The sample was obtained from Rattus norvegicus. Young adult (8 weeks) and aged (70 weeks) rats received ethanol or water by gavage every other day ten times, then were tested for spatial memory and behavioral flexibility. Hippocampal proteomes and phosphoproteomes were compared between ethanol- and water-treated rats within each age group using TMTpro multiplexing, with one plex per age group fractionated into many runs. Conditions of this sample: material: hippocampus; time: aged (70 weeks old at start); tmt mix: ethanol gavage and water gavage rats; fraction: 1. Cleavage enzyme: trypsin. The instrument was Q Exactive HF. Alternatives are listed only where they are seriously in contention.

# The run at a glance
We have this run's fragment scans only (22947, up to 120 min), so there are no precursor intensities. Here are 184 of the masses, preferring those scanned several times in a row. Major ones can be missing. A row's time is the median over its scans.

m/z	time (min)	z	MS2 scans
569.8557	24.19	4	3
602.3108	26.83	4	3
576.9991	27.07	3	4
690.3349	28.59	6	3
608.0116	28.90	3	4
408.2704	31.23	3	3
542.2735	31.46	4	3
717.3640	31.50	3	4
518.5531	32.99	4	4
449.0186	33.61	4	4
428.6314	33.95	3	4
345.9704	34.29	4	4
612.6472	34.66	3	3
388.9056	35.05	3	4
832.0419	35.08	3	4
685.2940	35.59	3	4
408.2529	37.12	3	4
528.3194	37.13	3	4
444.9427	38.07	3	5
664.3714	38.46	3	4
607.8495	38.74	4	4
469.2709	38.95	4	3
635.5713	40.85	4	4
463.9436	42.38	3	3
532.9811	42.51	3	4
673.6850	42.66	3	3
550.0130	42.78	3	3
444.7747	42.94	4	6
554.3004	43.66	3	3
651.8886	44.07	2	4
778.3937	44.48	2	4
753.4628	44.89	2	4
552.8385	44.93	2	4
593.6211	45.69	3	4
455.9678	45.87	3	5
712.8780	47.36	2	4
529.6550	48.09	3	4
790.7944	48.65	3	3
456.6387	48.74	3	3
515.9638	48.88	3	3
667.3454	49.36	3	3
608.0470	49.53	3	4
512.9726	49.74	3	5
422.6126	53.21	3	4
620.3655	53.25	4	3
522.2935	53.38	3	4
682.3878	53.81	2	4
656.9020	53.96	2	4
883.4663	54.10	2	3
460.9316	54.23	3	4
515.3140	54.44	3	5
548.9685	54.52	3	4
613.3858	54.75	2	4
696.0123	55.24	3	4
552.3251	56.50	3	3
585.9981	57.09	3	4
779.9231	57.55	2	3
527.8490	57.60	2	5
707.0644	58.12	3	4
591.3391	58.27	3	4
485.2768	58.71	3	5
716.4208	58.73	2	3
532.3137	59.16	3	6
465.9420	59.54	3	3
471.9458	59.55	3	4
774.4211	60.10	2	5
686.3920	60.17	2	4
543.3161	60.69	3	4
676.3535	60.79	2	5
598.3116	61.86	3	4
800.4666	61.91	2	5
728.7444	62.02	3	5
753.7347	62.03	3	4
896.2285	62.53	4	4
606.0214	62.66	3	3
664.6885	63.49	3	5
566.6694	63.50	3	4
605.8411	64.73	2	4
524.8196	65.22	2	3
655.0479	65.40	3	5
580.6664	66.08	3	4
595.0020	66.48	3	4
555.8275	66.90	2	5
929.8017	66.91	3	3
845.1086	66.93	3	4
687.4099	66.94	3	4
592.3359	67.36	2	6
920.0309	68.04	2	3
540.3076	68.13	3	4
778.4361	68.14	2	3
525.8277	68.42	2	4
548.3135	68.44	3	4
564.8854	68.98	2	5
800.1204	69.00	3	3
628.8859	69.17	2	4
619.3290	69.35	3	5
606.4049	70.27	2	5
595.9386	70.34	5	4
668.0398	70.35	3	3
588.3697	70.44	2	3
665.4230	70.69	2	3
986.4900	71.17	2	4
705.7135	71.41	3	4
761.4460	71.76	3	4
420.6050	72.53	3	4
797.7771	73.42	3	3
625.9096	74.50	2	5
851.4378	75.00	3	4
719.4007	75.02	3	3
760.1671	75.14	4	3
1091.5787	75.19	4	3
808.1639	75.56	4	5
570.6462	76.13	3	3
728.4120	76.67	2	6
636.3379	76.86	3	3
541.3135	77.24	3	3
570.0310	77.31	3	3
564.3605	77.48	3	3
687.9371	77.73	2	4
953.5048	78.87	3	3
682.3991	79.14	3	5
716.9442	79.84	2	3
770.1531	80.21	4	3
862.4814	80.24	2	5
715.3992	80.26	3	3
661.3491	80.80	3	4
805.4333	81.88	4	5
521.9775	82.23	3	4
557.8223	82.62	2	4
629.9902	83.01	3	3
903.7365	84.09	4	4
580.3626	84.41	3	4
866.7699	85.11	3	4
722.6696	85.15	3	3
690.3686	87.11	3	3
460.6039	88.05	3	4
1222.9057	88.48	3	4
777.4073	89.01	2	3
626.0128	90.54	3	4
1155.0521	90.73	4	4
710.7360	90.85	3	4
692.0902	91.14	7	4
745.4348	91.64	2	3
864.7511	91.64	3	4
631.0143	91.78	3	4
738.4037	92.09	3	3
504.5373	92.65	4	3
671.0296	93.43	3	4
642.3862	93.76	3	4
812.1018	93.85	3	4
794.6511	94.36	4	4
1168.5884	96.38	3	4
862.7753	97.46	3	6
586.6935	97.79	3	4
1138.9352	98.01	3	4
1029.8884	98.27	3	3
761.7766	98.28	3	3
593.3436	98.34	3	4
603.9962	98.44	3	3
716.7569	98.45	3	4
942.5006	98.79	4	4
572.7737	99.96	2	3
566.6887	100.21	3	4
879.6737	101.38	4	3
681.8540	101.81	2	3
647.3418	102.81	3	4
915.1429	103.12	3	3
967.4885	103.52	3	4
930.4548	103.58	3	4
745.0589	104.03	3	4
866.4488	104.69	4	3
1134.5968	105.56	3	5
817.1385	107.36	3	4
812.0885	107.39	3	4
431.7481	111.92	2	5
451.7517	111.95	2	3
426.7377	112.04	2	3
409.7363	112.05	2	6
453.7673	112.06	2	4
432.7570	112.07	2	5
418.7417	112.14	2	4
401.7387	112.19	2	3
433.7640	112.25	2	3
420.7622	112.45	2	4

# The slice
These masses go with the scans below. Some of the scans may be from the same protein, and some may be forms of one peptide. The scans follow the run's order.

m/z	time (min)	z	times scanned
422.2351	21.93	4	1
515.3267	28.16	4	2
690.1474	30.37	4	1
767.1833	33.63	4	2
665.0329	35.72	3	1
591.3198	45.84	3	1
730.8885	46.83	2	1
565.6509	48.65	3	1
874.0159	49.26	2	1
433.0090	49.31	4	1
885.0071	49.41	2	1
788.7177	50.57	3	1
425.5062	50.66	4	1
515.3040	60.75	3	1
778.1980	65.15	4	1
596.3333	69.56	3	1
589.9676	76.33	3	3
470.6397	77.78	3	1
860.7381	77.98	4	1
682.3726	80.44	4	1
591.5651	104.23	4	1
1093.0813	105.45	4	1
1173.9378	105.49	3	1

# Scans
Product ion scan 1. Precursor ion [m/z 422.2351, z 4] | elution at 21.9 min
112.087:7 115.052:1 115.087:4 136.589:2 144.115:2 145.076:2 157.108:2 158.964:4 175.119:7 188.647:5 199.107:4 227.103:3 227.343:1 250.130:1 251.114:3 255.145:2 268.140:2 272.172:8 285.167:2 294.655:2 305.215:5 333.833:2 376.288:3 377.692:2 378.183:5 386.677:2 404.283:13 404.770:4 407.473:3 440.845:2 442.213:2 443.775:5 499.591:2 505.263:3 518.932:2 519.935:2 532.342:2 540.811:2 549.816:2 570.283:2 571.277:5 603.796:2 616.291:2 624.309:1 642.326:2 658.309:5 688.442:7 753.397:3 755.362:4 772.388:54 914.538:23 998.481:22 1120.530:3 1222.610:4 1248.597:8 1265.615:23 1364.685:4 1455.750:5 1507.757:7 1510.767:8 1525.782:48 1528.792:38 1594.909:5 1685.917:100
Peak labels: {"y1": 175.12, "y2": 272.17, "y2^2+": 136.59, "y4^2+": 294.66, "y6": 772.39, "y8": 998.48, "b1": 404.28, "b2": 532.34, "b3": 688.44, "b5": 914.54, "b7^2+": 549.82, "y1-18": 157.11, "y2-17": 255.15, "y4-17": 571.28, "y5-17": 658.31, "y6-17": 755.36, "y6-18^2+": 377.69, "y6-17^2+": 378.18, "y7-18^2+": 442.21, "y10-17": 1265.62, "b7-18^2+": 540.81, "a1": 376.29, "prec": 1685.92, "imm R-17": 112.09, "tag ion": 305.22}
Likeliest peptide: [TMTpro]-VQRPEPSC[Carbamidomethyl]RPR [confident, 99%]
Protein: Microtubule-associated protein 6 (Map6, Q63560)

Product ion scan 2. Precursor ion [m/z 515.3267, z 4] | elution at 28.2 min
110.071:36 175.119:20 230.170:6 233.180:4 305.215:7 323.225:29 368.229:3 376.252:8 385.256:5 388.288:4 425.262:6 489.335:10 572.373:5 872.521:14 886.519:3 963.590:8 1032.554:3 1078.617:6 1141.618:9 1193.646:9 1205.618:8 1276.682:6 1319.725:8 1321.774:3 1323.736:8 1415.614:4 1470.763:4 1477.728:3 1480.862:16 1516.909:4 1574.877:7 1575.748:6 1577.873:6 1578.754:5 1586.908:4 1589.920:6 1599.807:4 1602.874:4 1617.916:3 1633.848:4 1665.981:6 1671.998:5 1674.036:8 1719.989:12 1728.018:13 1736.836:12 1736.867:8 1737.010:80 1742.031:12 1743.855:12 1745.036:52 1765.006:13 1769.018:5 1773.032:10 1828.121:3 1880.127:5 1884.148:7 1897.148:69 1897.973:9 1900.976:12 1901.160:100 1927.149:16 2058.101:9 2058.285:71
Peak labels: {"y1": 175.12, "y3": 385.26, "y9": 1321.77, "b7": 1674.04, "y3-17": 368.23, "prec": 2058.29, "tag ion": 305.22}
Likeliest peptide: [TMTpro]-K[TMTpro]TSTSQK[TMTpro]PLR [fairly confident, 90%]
Protein: Microtubule-associated protein 6 (Map6, Q63560)

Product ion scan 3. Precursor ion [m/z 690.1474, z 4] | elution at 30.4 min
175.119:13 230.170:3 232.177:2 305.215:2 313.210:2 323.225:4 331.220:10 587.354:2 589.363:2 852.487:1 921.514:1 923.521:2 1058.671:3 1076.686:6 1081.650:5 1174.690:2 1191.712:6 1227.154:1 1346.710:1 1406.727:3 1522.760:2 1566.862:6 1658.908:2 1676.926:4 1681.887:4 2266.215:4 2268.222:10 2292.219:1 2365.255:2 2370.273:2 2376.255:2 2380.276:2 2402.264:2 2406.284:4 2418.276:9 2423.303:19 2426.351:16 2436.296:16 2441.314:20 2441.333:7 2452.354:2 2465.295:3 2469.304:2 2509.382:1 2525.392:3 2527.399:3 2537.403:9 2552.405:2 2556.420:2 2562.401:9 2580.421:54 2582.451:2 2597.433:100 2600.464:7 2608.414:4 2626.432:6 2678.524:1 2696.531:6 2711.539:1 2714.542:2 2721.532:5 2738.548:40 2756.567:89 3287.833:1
Peak labels: {"y1": 175.12, "y2": 331.22, "y6": 1076.69, "y7": 1191.71, "y12": 1676.93, "b5": 1081.65, "b10": 1566.86, "b11": 1681.89, "y2-18": 313.21, "y6-18": 1058.67, "y7-17": 1174.69, "y7-18^2+": 587.35, "y12-18": 1658.91, "tag ion": 305.22}
Likeliest peptide: [TMTpro]-GEASK[TMTpro]PTTADN[Deamidated]K[TMTpro]VVDRR [fairly confident, 85%] / something else [doubtful, 15%]
Protein: Microtubule-associated protein 6 (Map6, Q63560)

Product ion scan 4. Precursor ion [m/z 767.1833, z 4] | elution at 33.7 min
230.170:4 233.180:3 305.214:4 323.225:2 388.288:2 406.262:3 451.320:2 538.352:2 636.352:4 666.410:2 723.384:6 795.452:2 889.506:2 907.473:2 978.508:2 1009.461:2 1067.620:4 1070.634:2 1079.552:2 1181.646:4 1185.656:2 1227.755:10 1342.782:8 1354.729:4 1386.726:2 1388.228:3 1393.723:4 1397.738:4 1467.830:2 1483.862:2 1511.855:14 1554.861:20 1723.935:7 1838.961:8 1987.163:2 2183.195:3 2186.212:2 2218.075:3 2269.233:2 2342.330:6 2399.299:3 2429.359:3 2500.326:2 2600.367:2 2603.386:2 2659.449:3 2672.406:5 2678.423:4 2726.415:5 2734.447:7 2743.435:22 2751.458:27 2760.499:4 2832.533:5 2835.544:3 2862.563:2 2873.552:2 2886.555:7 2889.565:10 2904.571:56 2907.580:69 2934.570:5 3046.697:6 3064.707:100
Peak labels: {"y1": 451.32, "y2": 538.35, "y3": 666.41, "y4": 795.45, "y5": 1227.76, "y6": 1342.78, "y8": 1554.86, "y9": 1987.16, "b1": 406.26, "b3": 636.35, "b4": 723.38, "b6": 907.47, "b7": 978.51, "b8": 1079.55, "b9": 1511.86, "b11": 1723.94, "b12": 1838.96, "a9": 1483.86, "tag ion": 305.21}
Likeliest peptide: [TMTpro]-TTESPSATK[TMTpro]PDDK[TMTpro]EQSK[TMTpro] [confident, 99%]
Protein: Microtubule-associated protein 6 (Map6, Q63560)

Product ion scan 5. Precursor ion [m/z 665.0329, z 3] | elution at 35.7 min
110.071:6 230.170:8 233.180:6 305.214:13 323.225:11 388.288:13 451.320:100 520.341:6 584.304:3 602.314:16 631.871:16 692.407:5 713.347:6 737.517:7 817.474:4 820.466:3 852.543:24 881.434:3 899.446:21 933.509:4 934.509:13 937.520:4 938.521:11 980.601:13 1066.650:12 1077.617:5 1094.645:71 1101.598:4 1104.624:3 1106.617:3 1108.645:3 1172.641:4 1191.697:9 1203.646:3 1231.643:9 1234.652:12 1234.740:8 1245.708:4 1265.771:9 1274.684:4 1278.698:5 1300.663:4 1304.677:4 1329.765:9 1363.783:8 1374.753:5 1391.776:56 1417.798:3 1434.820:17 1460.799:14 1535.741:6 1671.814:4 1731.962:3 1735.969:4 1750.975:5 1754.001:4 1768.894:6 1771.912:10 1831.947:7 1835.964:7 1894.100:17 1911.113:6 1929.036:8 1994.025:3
Peak labels: {"y1": 451.32, "y2": 602.31, "y5": 899.45, "b1": 737.52, "b2": 852.54, "b3": 980.60, "b4": 1094.65, "b5": 1191.70, "b6^2+": 631.87, "b7": 1391.78, "y2-18": 584.30, "y3-18": 713.35, "y5-18": 881.43, "b4-17": 1077.62, "b6-17": 1245.71, "b7-17": 1374.75, "a4": 1066.65, "a7": 1363.78, "tag ion": 305.21}
Likeliest peptide: [TMTpro]-K[TMTpro]DQNPAEC[Trioxidation]K[TMTpro] [fairly confident, 90%]
Protein: Nucleosome assembly protein 1-like 1 (Nap1l1, Q9Z2G8)

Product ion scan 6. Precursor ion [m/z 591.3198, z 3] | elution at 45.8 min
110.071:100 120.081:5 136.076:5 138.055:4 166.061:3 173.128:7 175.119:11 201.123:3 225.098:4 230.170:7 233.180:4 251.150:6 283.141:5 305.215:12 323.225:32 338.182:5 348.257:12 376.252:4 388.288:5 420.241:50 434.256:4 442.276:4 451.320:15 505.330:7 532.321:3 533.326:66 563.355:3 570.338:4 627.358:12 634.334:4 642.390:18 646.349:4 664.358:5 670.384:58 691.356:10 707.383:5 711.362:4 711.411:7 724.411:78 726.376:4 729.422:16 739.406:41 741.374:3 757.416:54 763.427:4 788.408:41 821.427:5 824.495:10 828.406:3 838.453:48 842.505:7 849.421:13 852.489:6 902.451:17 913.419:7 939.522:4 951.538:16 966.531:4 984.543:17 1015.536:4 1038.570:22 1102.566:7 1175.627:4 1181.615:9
Peak labels: {"y1": 175.12, "y5": 634.33, "y6": 691.36, "y7": 788.41, "y8": 902.45, "y9": 1015.54, "y10": 1102.57, "b1": 420.24, "b2": 533.33, "b3": 670.38, "b4": 757.42, "b6": 984.54, "y4-64": 442.28, "y5-64": 570.34, "y6-64": 627.36, "y7-64": 724.41, "y8-64": 838.45, "y9-64": 951.54, "y10-64": 1038.57, "y11-64": 1175.63, "b4-18": 739.41, "b5-18": 852.49, "b6-18": 966.53, "a2": 505.33, "a3": 642.39, "a4": 729.42, "int SI-28": 173.13, "int SI": 201.12, "int HS": 225.10, "int IH": 251.15, "int PGQ": 283.14, "int IHS": 338.18, "imm H": 110.07, "tag ion": 305.22}
Likeliest peptide: [TMTpro]-DIHSINPGQLM[Oxidation]AR [confident, 99%]
Protein: STARD3 N-terminal like (Stard3nl, Q5U205)

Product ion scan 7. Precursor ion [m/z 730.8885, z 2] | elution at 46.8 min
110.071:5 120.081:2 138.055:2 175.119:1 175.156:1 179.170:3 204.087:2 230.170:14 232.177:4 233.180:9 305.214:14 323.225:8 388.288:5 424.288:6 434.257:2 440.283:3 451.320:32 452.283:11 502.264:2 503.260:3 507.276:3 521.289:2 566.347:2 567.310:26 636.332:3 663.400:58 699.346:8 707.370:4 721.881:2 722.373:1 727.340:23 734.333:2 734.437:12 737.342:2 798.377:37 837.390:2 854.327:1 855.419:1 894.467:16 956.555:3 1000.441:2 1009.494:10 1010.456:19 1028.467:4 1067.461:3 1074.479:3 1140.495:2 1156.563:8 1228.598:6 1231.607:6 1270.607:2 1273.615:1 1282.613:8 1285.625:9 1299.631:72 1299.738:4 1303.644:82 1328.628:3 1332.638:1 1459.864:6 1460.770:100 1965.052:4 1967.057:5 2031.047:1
Peak labels: {"y1": 451.32, "y2": 566.35, "y3": 663.40, "y4": 734.44, "y5": 894.47, "y6": 1009.49, "b1": 452.28, "b2": 567.31, "b3": 727.34, "b4": 798.38, "b6": 1010.46, "a1": 424.29, "a3": 699.35, "prec-18^2+": 721.88, "prec-17^2+": 722.37, "prec": 1460.77, "imm F": 120.08, "tag ion": 305.21}
Likeliest peptide: [TMTpro]-FDC[Carbamidomethyl]APDK[TMTpro] [confident, 99%]
Protein: Lysosomal alpha-glucosidase (Gaa, Q6P7A9)

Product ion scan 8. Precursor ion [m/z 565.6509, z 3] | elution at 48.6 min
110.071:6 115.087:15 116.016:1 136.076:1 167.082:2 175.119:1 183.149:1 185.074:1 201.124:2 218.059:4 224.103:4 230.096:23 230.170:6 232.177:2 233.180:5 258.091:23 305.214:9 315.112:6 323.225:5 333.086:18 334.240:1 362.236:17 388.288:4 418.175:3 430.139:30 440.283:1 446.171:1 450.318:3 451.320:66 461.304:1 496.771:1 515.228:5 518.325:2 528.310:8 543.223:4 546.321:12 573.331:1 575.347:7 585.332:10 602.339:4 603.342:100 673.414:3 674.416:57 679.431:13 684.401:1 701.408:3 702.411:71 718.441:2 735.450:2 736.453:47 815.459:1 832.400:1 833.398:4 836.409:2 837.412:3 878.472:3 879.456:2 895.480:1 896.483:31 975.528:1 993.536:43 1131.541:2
Peak labels: {"y1": 451.32, "y3": 679.43, "y4": 736.45, "y5": 896.48, "y6": 993.54, "b1": 362.24, "b3": 546.32, "b4": 603.34, "b5": 702.41, "b9": 1131.54, "y4-18": 718.44, "y5-18": 878.47, "y5-17": 879.46, "y6-18": 975.53, "b3-18": 528.31, "b4-18": 585.33, "b5-18": 684.40, "a1": 334.24, "a3": 518.33, "a4": 575.35, "a5": 674.42, "int C[Carbamidomethyl]G": 218.06, "int PC[Carbamidomethyl]-28": 230.10, "int PC[Carbamidomethyl]": 258.09, "int PC[Carbamidomethyl]G": 315.11, "int C[Carbamidomethyl]GD": 333.09, "int PC[Carbamidomethyl]GD": 430.14, "int C[Carbamidomethyl]GDI": 446.17, "int PC[Carbamidomethyl]GDI": 543.22, "tag ion": 305.21}
Likeliest peptide: [TMTpro]-GPSGVPC[Carbamidomethyl]GDIK[TMTpro] [confident, 99%]
Protein: Metabotropic glutamate receptor 7 (Grm7, P35400)

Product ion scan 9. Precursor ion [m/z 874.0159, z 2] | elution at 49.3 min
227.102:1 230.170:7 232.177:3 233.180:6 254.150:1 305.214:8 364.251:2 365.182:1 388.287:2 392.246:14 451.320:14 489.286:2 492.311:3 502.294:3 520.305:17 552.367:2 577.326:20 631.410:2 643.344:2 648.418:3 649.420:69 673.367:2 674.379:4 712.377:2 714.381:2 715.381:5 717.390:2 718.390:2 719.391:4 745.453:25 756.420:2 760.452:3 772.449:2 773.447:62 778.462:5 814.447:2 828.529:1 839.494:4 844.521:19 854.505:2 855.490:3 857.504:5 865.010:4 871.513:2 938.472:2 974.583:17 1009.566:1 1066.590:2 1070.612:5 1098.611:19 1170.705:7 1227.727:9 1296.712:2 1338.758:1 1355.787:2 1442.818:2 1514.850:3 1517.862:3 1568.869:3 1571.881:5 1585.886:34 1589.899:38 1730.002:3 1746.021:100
Peak labels: {"y1": 451.32, "y2": 552.37, "y3": 649.42, "y4": 778.46, "y6": 974.58, "y8": 1170.71, "y9": 1227.73, "y10": 1355.79, "b1": 392.25, "b2": 520.31, "b3": 577.33, "b4": 674.38, "b5": 773.45, "b8": 1098.61, "b10": 1296.71, "y3-18": 631.41, "y4-18": 760.45, "y5-18": 857.50, "y10-17": 1338.76, "b2-18": 502.29, "b5-17": 756.42, "b6-18": 854.51, "b6-17": 855.49, "a1": 364.25, "a2": 492.31, "a5": 745.45, "a8": 1070.61, "prec-18^2+": 865.01, "int PE": 227.10, "int GPV": 254.15, "tag ion": 305.21}
Likeliest peptide: [TMTpro]-SQGPVVPEPTK[TMTpro] [confident, 99%]
Protein: Microtubule-associated protein 6 (Map6, Q63560)

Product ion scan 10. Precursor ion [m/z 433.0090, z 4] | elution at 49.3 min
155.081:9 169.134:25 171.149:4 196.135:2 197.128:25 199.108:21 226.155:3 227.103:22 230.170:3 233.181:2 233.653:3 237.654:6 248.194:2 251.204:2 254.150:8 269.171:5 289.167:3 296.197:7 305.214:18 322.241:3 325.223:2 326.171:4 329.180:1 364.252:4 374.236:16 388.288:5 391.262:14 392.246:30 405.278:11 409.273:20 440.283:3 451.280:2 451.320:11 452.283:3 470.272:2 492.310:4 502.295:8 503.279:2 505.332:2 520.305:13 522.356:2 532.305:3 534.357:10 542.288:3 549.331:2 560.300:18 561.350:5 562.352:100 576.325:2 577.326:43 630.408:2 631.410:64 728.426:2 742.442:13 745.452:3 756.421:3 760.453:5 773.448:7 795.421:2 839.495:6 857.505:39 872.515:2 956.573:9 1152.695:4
Against scan 9, the neutral mass is about 18.01 Da lighter. Shared peaks include that scan's b1, b2, b3, b5 and y1. Shifted by that mass: that scan's y2 to 534.36, y3 to 631.41, y4 to 760.45, y6 to 956.57, y8 to 1152.70.
Peak labels: {"y1": 451.32, "y2": 534.36, "y3": 631.41, "y4": 760.45, "y5": 857.51, "y6": 956.57, "y8": 1152.70, "b1": 392.25, "b2": 520.31, "b3": 577.33, "b5": 773.45, "b6": 872.52, "y4-18": 742.44, "y5-18": 839.50, "y6-17^2+": 470.27, "b2-18": 502.30, "b2-17": 503.28, "b3-17": 560.30, "b5-17": 756.42, "a1": 364.25, "a2": 492.31, "a3": 549.33, "a5": 745.45, "int GP": 155.08, "int PV-28": 169.13, "int PV": 197.13, "int PE-28": 199.11, "int PE": 227.10, "int GPV": 254.15, "int PVV": 296.20, "int VPE": 326.17, "tag ion": 305.21}
Likeliest peptide: [TMTpro]-SQGPVVPEPT[Dehydrated]K[TMTpro] [fairly confident, 90%]
Protein: Microtubule-associated protein 6 (Map6, Q63560)

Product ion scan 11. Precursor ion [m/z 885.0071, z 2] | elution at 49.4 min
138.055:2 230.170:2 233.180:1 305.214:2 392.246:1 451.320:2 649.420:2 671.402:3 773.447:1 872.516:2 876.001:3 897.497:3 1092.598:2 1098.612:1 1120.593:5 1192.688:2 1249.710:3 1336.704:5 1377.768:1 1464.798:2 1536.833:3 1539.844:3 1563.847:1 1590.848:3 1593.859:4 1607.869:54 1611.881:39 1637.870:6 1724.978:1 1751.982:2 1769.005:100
Peak labels: {"y1": 451.32, "y3": 649.42, "y5": 897.50, "y8": 1192.69, "y9": 1249.71, "y10": 1377.77, "b1": 392.25, "b5": 773.45, "b6": 872.52, "b8": 1120.59, "a8": 1092.60, "prec-18^2+": 876.00, "prec": 1769.01, "tag ion": 305.21}
Likeliest peptide: [TMTpro]-SQGPVVPEPTK[TMTpro] with a sodium ion in place of a proton (+21.982 Da) (unlocalised) [tentative, 40%] / something else [tentative, 60%]
Protein: Microtubule-associated protein 6 (Map6, Q63560), if the peptide is right

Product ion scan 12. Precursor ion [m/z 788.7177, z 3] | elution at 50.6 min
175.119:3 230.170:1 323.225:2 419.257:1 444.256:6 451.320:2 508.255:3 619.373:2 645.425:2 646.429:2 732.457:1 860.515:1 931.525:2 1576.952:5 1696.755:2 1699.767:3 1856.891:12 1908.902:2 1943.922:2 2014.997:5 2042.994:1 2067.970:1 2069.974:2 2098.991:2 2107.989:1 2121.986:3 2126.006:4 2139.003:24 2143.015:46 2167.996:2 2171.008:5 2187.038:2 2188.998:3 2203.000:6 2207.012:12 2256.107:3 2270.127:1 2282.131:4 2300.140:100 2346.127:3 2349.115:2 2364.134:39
Peak labels: {"y1": 175.12, "y4": 508.26, "b4": 619.37, "b5": 732.46, "b7": 860.52, "b19": 1856.89, "b20": 1943.92, "b21": 2042.99, "y4-64": 444.26, "y22-64": 1908.90, "a21": 2015.00, "prec": 2364.13}
Likeliest peptide: [TMTpro]-SGLGLGAASGSTSGSGPADSVM[Oxidation]R, carrying a sodium ion in place of a proton (+21.982 Da) at an undetermined site [tentative, 40%] / something else [tentative, 60%]
Protein: Microtubule-associated protein 6 (Map6, Q63560), if the peptide is right

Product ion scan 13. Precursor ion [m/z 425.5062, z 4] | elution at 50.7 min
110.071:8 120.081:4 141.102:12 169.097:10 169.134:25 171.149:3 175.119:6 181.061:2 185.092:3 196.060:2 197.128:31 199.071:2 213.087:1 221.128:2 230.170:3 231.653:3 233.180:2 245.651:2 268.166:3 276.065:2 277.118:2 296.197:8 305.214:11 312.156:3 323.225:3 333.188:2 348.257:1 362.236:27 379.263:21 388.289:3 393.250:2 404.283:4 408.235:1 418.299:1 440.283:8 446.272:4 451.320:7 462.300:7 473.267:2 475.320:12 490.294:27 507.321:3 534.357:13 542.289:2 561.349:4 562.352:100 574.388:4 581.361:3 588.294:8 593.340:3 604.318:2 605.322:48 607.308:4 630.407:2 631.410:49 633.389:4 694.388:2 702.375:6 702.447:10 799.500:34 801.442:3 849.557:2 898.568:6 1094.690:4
Peak labels: {"y1": 451.32, "y2": 534.36, "y3": 631.41, "y4": 702.45, "y5": 799.50, "y6": 898.57, "y8": 1094.69, "b1": 362.24, "b2": 490.29, "b3": 605.32, "b4": 702.38, "b5": 801.44, "b2-17": 473.27, "b3-17": 588.29, "a2": 462.30, "int PA-28": 141.10, "int PA": 169.10, "int PV-28": 169.13, "int DP-28": 185.09, "int PV": 197.13, "int DP": 213.09, "int VPA": 268.17, "int PVV": 296.20, "int DPV": 312.16, "int PVVP": 393.25, "tag ion": 305.21}
Likeliest peptide: [TMTpro]-GQDPVVPAPT[Dehydrated]K[TMTpro] [fairly confident, 90%]
Protein: Microtubule-associated protein 6 (Map6, Q63560)

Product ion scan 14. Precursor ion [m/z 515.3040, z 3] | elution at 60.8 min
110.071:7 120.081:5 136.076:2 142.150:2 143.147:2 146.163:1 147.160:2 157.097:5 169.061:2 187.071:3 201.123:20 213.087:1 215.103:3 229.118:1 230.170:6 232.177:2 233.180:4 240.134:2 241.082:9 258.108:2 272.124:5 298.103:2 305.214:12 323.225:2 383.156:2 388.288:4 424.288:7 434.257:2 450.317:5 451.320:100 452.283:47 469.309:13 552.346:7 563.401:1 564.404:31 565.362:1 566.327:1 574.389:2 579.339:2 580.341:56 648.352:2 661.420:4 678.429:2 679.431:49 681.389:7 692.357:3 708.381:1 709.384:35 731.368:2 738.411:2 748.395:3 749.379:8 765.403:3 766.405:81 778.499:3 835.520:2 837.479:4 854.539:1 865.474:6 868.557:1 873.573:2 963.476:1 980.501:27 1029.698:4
Peak labels: {"y1": 451.32, "y2": 564.40, "y3": 679.43, "y4": 778.50, "y5": 835.52, "b1": 452.28, "b2": 580.34, "b3": 709.38, "b4": 766.41, "b5": 865.47, "b6": 980.50, "y3-18": 661.42, "b3-17": 692.36, "b4-18": 748.40, "b4-17": 749.38, "b6-17": 963.48, "a1": 424.29, "a2": 552.35, "a3": 681.39, "a4": 738.41, "a5": 837.48, "int GV": 157.10, "int EG-18": 169.06, "int EG": 187.07, "int DI-28": 201.12, "int VD": 215.10, "int DI": 229.12, "int QE": 258.11, "int GVD": 272.12, "imm F": 120.08, "tag ion": 305.21}
Likeliest peptide: [TMTpro]-FQEGVDIK[TMTpro] [confident, 99%]
Protein: Junctophilin (Jph1, A6JF93)

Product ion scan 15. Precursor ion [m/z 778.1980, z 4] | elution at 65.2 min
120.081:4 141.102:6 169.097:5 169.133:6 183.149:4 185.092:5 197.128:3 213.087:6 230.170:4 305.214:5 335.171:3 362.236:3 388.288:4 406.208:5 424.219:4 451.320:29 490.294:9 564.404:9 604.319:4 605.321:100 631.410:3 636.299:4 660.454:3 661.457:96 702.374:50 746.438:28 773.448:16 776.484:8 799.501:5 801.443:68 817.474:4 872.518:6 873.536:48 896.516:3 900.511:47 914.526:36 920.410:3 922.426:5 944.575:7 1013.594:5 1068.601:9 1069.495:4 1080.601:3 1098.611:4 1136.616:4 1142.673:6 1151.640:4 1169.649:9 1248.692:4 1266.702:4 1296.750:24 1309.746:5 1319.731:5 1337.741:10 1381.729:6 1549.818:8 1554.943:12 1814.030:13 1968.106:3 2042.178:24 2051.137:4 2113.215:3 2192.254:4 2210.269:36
Against scan 13, the neutral mass is about 1410.77 Da heavier. The peaks in common include that scan's b1, b2, b3, b4, b5 and y1. Moved by the same mass: scan 13's y3 to 2042.18 (y14 here), y4 to 2113.22 (y15 here), y5 to 2210.27 (y16 here).
Peak labels: {"y1": 451.32, "y2": 564.40, "y3": 661.46, "y4": 776.48, "y5": 873.54, "y6": 944.58, "y8": 1142.67, "y10": 1296.75, "y14": 2042.18, "y15": 2113.22, "y16": 2210.27, "b1": 362.24, "b2": 490.29, "b3": 605.32, "b4": 702.37, "b5": 801.44, "b6": 900.51, "b8": 1068.60, "b10": 1266.70, "b12": 1814.03, "b14": 1968.11, "y16-18": 2192.25, "b10-18": 1248.69, "a5": 773.45, "a6": 872.52, "int PA-28": 141.10, "int PA": 169.10, "int PV-28": 169.13, "int DP-28": 185.09, "int PV": 197.13, "int DP": 213.09, "int PGPTA": 424.22, "int PTK[TMTpro]": 631.41, "int PTK[TMTpro]D": 746.44, "int PAPTK[TMTpro]": 799.50, "int PAPTK[TMTpro]D": 914.53, "tag ion": 305.21}
Likeliest peptide: [TMTpro]-GQDPVVPAPTK[TMTpro]DPGPTAPDPLK[TMTpro] [confident, 99%]
Protein: Microtubule-associated protein 6 (Map6, Q63560)

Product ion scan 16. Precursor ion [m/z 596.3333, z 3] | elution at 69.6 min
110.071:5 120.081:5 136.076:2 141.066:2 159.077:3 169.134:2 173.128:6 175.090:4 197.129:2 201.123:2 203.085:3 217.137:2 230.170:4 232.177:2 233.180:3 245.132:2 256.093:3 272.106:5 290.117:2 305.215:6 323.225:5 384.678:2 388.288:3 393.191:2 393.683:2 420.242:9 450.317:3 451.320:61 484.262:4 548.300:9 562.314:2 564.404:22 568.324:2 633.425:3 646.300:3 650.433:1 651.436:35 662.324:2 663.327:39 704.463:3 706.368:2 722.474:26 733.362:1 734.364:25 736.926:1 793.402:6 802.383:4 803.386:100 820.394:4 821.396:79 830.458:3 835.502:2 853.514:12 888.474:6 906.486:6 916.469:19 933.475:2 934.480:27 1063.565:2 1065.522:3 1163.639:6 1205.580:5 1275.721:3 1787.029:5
Peak labels: {"y1": 451.32, "y2": 564.40, "y3": 651.44, "y4": 722.47, "y5": 853.51, "b1": 420.24, "b2": 548.30, "b3": 663.33, "b4": 734.36, "b5": 821.40, "b6": 934.48, "b7": 1065.52, "y3-18": 633.43, "y4-18": 704.46, "y5-18": 835.50, "b3-17": 646.30, "b5-18": 803.39, "b6-18": 916.47, "b9-18": 1205.58, "a4": 706.37, "a5": 793.40, "a6": 906.49, "int AS-18": 141.07, "int AS": 159.08, "int SI-28": 173.13, "int MA-28": 175.09, "int SI": 201.12, "int MA": 203.09, "int IM-28": 217.14, "int IM": 245.13, "int MAS-18": 272.11, "int MAS": 290.12, "tag ion": 305.22}
Likeliest peptide: [TMTpro]-DQN[Deamidated]ASIMASLK[TMTpro] [confident, 99%]
Protein: Microtubule-associated protein 6 (Map6, Q63560)

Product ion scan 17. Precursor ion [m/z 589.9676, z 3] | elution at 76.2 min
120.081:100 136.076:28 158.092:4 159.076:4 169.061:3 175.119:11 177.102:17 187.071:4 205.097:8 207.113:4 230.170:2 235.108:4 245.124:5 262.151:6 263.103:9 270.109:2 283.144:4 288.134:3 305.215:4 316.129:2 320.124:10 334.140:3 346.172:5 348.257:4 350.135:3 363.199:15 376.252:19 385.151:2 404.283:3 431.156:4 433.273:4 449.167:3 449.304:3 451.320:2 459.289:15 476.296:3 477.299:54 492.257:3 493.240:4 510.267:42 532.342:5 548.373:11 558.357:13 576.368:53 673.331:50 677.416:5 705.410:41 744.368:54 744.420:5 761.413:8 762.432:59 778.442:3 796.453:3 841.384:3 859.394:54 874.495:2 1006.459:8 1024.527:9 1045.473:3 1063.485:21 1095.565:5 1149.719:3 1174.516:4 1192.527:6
Peak labels: {"y1": 175.12, "y2": 262.15, "y3": 363.20, "y4": 510.27, "y5": 673.33, "y6": 744.37, "y7": 859.39, "y8": 1006.46, "y9": 1063.49, "y10": 1192.53, "b1": 376.25, "b2": 477.30, "b3": 576.37, "b4": 705.41, "b5": 762.43, "b7": 1024.53, "b8": 1095.57, "y1-17": 158.09, "y2-17": 245.12, "y3-17": 346.17, "y4-18": 492.26, "y4-17": 493.24, "y7-18": 841.38, "y9-18": 1045.47, "y10-18": 1174.52, "b2-18": 459.29, "b3-18": 558.36, "b5-18": 744.42, "a1": 348.26, "a2": 449.30, "a3": 548.37, "a4": 677.42, "int EG-28": 159.08, "int EG-18": 169.06, "int GF-28": 177.10, "int EG": 187.07, "int GF": 205.10, "int AY-28": 207.11, "int AY": 235.11, "int FD": 263.10, "int EGF-18": 316.13, "int GFD": 320.12, "int EGF": 334.14, "int DAY": 350.14, "int EGFD": 449.17, "imm F": 120.08, "imm Y": 136.08, "tag ion": 305.22}
Likeliest peptide: [TMTpro]-ATVEGFDAYFTSR [confident, 99%]
Protein: Metabotropic glutamate receptor 7 (Grm7, P35400)

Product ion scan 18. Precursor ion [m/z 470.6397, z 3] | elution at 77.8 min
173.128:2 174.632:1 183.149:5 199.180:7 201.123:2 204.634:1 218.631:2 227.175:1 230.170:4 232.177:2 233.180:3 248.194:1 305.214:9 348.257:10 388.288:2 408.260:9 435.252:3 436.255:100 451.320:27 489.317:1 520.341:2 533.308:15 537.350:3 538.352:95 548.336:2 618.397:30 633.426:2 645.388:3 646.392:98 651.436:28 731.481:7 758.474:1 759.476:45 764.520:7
Peak labels: {"y1": 451.32, "y2": 538.35, "y3": 651.44, "y4": 764.52, "b1": 436.26, "b2": 533.31, "b3": 646.39, "b4": 759.48, "y2-18": 520.34, "y3-18": 633.43, "a1": 408.26, "a3": 618.40, "a4": 731.48, "int IS-28": 173.13, "int IL-28": 199.18, "int IS": 201.12, "int IL": 227.18, "tag ion": 305.21}
Likeliest peptide: [TMTpro]-MPILISK[TMTpro] [confident, 99%]
Protein: Alpha-1-syntrophin (Snta1, A0A8J8Y1B9)

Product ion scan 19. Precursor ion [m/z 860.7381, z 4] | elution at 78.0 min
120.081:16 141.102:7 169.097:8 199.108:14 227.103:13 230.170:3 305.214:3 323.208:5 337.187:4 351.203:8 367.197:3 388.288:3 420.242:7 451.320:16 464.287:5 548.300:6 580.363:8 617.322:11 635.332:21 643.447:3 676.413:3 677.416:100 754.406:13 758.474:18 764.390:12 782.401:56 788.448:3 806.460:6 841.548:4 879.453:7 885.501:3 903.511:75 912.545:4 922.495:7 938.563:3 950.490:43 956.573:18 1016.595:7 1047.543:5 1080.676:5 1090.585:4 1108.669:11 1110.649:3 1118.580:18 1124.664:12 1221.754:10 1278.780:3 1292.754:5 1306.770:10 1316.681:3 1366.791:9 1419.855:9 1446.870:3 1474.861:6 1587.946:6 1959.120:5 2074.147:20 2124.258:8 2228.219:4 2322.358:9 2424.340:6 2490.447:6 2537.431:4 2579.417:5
Peak labels: {"y1": 451.32, "y2": 580.36, "y3": 677.42, "y4": 806.46, "y5": 903.51, "y6": 1016.60, "y10": 1366.79, "y13^3+": 676.41, "y14": 2124.26, "y16": 2322.36, "y18": 2490.45, "b1": 420.24, "b2": 548.30, "b3": 635.33, "b4": 782.40, "b5": 879.45, "b6": 950.49, "b7": 1047.54, "b8": 1118.58, "b10": 1316.68, "b13": 1959.12, "b14": 2074.15, "b16": 2228.22, "b18": 2424.34, "b19": 2537.43, "y4-18": 788.45, "y5-18": 885.50, "b3-18": 617.32, "b4-18": 764.39, "a4": 754.41, "a6": 922.50, "a8": 1090.59, "int PA-28": 141.10, "int PA": 169.10, "int PT": 199.11, "int PE": 227.10, "int PAPA": 337.19, "int PGPV": 351.20, "int PAPT": 367.20, "int PGPVI": 464.29, "int PLK[TMTpro]": 643.45, "int PLK[TMTpro]D": 758.47, "int PTPLK[TMTpro]": 841.55, "int PLK[TMTpro]DPG": 912.55, "int PTPLK[TMTpro]D": 956.57, "imm F": 120.08, "tag ion": 305.21}
Likeliest peptide: [TMTpro]-DQSFPAPAPTPLK[TMTpro]DPGPVIPEPEK[TMTpro] [confident, 99%]
Protein: Microtubule-associated protein 6 (Map6, Q63560)

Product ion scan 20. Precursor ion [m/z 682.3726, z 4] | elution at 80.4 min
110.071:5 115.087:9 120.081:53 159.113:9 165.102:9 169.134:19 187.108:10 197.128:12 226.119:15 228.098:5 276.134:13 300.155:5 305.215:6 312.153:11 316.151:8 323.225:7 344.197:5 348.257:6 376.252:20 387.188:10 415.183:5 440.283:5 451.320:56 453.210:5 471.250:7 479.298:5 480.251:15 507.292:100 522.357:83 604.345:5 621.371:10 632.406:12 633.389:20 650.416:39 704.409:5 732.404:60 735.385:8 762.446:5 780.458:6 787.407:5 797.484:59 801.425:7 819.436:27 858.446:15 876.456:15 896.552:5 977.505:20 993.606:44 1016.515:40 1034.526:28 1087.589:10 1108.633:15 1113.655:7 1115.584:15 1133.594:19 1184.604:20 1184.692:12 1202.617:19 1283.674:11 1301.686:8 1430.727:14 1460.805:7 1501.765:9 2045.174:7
Peak labels: {"y1": 451.32, "y2": 522.36, "y3": 650.42, "y4": 797.48, "y5": 896.55, "y6": 993.61, "y7": 1108.63, "b1": 376.25, "b2": 507.29, "b3": 604.35, "b4": 732.40, "b5": 819.44, "b6": 876.46, "b7": 977.51, "b8": 1034.53, "b9": 1133.59, "y3-18": 632.41, "y3-17": 633.39, "y4-17": 780.46, "b5-18": 801.43, "b6-18": 858.45, "b8-18": 1016.52, "b9-18": 1115.58, "b10-18": 1202.62, "b11-18": 1301.69, "b12-18": 1430.73, "b13-18": 1501.77, "a1": 348.26, "a2": 479.30, "a4": 704.41, "int VS-28": 159.11, "int PV-28": 169.13, "int VS": 187.11, "int PV": 197.13, "int PQ": 226.12, "int FQ": 276.13, "int VEA": 300.16, "int VDP": 312.15, "int SVE": 316.15, "int PVF": 344.20, "int SVEA": 387.19, "int EAVD": 415.18, "imm F": 120.08, "tag ion": 305.22}
Likeliest peptide: [TMTpro]-AMPQSGTGVSVEAVDPVFQAK[TMTpro] [confident, 99%]
Protein: Proteasome (Prosome, macropain) 26S subunit, non-ATPase, 14 (Psmd14, A0A0G2JZJ1)

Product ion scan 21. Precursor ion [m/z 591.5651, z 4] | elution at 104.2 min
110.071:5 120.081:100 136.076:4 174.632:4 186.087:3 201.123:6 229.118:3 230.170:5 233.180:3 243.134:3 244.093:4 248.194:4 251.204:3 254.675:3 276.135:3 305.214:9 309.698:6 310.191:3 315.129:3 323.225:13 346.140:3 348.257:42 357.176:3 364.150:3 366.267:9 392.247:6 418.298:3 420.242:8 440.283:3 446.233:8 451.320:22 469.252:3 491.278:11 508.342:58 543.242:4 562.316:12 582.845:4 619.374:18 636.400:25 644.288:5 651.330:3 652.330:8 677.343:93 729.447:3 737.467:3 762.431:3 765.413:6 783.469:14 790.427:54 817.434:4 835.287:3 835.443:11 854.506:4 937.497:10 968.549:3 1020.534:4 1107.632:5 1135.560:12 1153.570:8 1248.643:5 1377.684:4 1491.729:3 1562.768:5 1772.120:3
Peak labels: {"y1": 451.32, "y2": 508.34, "y2^2+": 254.68, "y3": 636.40, "y4": 783.47, "y5": 854.51, "y6": 968.55, "b1": 420.24, "b2": 491.28, "b3": 562.32, "b4": 677.34, "b5": 790.43, "b6": 937.50, "b8": 1153.57, "y3-17": 619.37, "y3-17^2+": 310.19, "y12-17^2+": 835.44, "b7-18": 1020.53, "b8-18": 1135.56, "b9-18": 1248.64, "b10-18": 1377.68, "b11-18": 1491.73, "b12-18": 1562.77, "a1": 392.25, "a5": 762.43, "int NA": 186.09, "int DL-28": 201.12, "int DL": 229.12, "int LE": 243.13, "int EN": 244.09, "int FQ": 276.14, "int ENA": 315.13, "int FTD-18": 346.14, "int LEN": 357.18, "int FTD": 364.15, "imm F": 120.08, "tag ion": 305.21}
Likeliest peptide: [TMTpro]-DAADLFTDLENAFQGK[TMTpro] [confident, 99%]
Protein: Tubulin gamma complex component 3 (Tubgcp3, A0A8I6GLP6)

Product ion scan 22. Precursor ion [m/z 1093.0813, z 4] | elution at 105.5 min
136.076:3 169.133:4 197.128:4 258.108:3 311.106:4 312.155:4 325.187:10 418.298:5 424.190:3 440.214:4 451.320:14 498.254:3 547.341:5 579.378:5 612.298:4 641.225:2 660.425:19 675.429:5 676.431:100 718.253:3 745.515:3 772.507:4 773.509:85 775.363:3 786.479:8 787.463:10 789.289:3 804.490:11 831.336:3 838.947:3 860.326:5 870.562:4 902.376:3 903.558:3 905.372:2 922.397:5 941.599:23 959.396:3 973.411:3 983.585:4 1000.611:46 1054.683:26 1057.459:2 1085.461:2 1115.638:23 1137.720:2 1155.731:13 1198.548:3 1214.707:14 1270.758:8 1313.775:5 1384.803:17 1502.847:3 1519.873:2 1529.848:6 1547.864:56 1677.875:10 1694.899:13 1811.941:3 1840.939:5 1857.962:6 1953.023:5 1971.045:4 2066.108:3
Peak labels: {"y1": 451.32, "y2": 579.38, "y3": 676.43, "y4": 804.49, "y5": 903.56, "y6": 1000.61, "y7": 1115.64, "y8": 1214.71, "y9": 1313.78, "b1": 418.30, "b2": 547.34, "b3": 660.43, "b4": 773.51, "b5": 870.56, "b6": 941.60, "b7": 1054.68, "b8": 1155.73, "b9": 1270.76, "b10": 1384.80, "b11": 1547.86, "b12": 1694.90, "b13": 1857.96, "b14": 1971.05, "y4-18": 786.48, "y4-17": 787.46, "y6-17": 983.59, "b8-18": 1137.72, "b11-18": 1529.85, "b12-17": 1677.88, "b13-17": 1840.94, "b14-18": 1953.02, "b15-18": 2066.11, "a4": 745.52, "a11": 1519.87, "int PV-28": 169.13, "int PV": 197.13, "int QE": 258.11, "int YM[Oxidation]": 311.11, "int VDP": 312.16, "int PVQ": 325.19, "int M[Oxidation]YL": 424.19, "int DPVQ": 440.21, "int PALTD": 498.25, "int PALTDN": 612.30, "imm Y": 136.08}
Likeliest peptide: [TMTpro]-IELLPALTDNYM[Oxidation]YLIIDEDTQEAAVVDPVQPQK[TMTpro] [confident, 99%]
Protein: Hydroxyacylglutathione hydrolase, mitochondrial (Hagh, O35952)

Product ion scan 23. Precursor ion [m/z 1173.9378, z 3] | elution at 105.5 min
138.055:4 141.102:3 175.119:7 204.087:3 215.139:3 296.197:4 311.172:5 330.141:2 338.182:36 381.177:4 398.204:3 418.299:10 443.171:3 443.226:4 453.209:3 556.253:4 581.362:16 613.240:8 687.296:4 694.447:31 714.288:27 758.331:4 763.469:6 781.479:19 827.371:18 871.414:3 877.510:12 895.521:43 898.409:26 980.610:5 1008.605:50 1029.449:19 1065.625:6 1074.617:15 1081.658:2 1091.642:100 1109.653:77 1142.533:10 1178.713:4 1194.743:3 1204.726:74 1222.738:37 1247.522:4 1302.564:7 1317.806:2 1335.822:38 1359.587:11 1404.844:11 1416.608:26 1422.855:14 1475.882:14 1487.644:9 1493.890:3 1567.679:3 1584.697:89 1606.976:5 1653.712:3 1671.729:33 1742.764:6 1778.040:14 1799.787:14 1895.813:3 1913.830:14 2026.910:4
Peak labels: {"y1": 175.12, "y2": 338.18, "y3": 453.21, "y4": 613.24, "y5": 714.29, "y6": 827.37, "y7": 898.41, "y8": 1029.45, "y9": 1142.53, "y10": 1302.56, "y11": 1359.59, "y12": 1416.61, "y13": 1487.64, "y14": 1584.70, "y15": 1671.73, "y16": 1742.76, "y17": 1799.79, "y18": 1913.83, "y19": 2026.91, "b1": 418.30, "b2": 581.36, "b3": 694.45, "b4": 781.48, "b5": 895.52, "b6": 1008.61, "b7": 1109.65, "b8": 1222.74, "b9": 1335.82, "b10": 1422.86, "b11": 1493.89, "b12": 1606.98, "b14": 1778.04, "y14-17": 1567.68, "y15-18": 1653.71, "y18-18": 1895.81, "b4-18": 763.47, "b5-18": 877.51, "b7-18": 1091.64, "b8-18": 1204.73, "b9-18": 1317.81, "b10-18": 1404.84, "b11-18": 1475.88, "a6": 980.61, "a7": 1081.66, "a8": 1194.74, "int LT": 215.14, "int NGAS": 330.14, "int PAGGC[Carbamidomethyl]": 443.17, "int PAGGC[Carbamidomethyl]L": 556.25}
Likeliest peptide: [TMTpro]-LYLSNLTLISAINGASPAGGC[Carbamidomethyl]LMALTC[Carbamidomethyl]DYR [confident, 99%]
Protein: Enoyl-CoA delta isomerase 1, mitochondrial (Eci1, P23965)

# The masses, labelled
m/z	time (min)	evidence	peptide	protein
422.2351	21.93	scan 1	[TMTpro]-VQRPEPSC[Carbamidomethyl]RPR	Map6
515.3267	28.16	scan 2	[TMTpro]-K[TMTpro]TSTSQK[TMTpro]PLR	Map6
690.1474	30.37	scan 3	[TMTpro]-GEASK[TMTpro]PTTADN[Deamidated]K[TMTpro]VVDRR	Map6
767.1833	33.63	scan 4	[TMTpro]-TTESPSATK[TMTpro]PDDK[TMTpro]EQSK[TMTpro]	Map6
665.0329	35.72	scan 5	[TMTpro]-K[TMTpro]DQNPAEC[Trioxidation]K[TMTpro]	Nap1l1
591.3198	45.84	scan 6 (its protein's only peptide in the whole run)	[TMTpro]-DIHSINPGQLM[Oxidation]AR	Stard3nl (rests on one peptide)
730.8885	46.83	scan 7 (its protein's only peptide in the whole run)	[TMTpro]-FDC[Carbamidomethyl]APDK[TMTpro]	Gaa (rests on one peptide)
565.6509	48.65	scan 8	[TMTpro]-GPSGVPC[Carbamidomethyl]GDIK[TMTpro]	Grm7
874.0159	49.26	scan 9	[TMTpro]-SQGPVVPEPTK[TMTpro]	Map6
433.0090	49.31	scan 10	[TMTpro]-SQGPVVPEPT[Dehydrated]K[TMTpro]	Map6
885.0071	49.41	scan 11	[TMTpro]-SQGPVVPEPTK[TMTpro] + a sodium ion in place of a proton (+21.982 Da) (site open) (only a guess)	Map6, if the peptide is right
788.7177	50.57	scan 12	[TMTpro]-SGLGLGAASGSTSGSGPADSVM[Oxidation]R and a sodium ion in place of a proton (+21.982 Da), position not fixed by the fragments (only a guess)	Map6, if the peptide is right
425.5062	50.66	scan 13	[TMTpro]-GQDPVVPAPT[Dehydrated]K[TMTpro]	Map6
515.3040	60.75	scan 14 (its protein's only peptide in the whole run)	[TMTpro]-FQEGVDIK[TMTpro]	Jph1 (rests on one peptide)
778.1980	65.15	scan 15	[TMTpro]-GQDPVVPAPTK[TMTpro]DPGPTAPDPLK[TMTpro]	Map6
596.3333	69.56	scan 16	[TMTpro]-DQN[Deamidated]ASIMASLK[TMTpro]	Map6
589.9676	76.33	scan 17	[TMTpro]-ATVEGFDAYFTSR	Grm7
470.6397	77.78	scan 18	[TMTpro]-MPILISK[TMTpro]	Snta1
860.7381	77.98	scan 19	[TMTpro]-DQSFPAPAPTPLK[TMTpro]DPGPVIPEPEK[TMTpro]	Map6
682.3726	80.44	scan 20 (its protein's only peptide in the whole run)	[TMTpro]-AMPQSGTGVSVEAVDPVFQAK[TMTpro]	Psmd14 (rests on one peptide)
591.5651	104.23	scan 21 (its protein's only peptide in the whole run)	[TMTpro]-DAADLFTDLENAFQGK[TMTpro]	Tubgcp3 (rests on one peptide)
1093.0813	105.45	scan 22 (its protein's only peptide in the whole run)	[TMTpro]-IELLPALTDNYM[Oxidation]YLIIDEDTQEAAVVDPVQPQK[TMTpro]	Hagh (rests on one peptide)
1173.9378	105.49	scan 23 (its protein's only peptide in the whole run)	[TMTpro]-LYLSNLTLISAINGASPAGGC[Carbamidomethyl]LMALTC[Carbamidomethyl]DYR	Eci1 (rests on one peptide)

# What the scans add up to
- Scans 1, 2, 3, 4, 9, 10, 13, 15, 16 and 19: 9 peptides of Microtubule-associated protein 6 (Map6, Q63560). These scans cover residues 128-138, 517-533, 561-570, 587-603, 756-779, 791-801, 842-852 and 898-919 of its 952 residues. Scans 11 and 12 may belong here too.
- Scans 8 and 17: 2 peptides of Metabotropic glutamate receptor 7 (Grm7, P35400). These scans cover residues 61-71 and 341-353 of its 915 residues.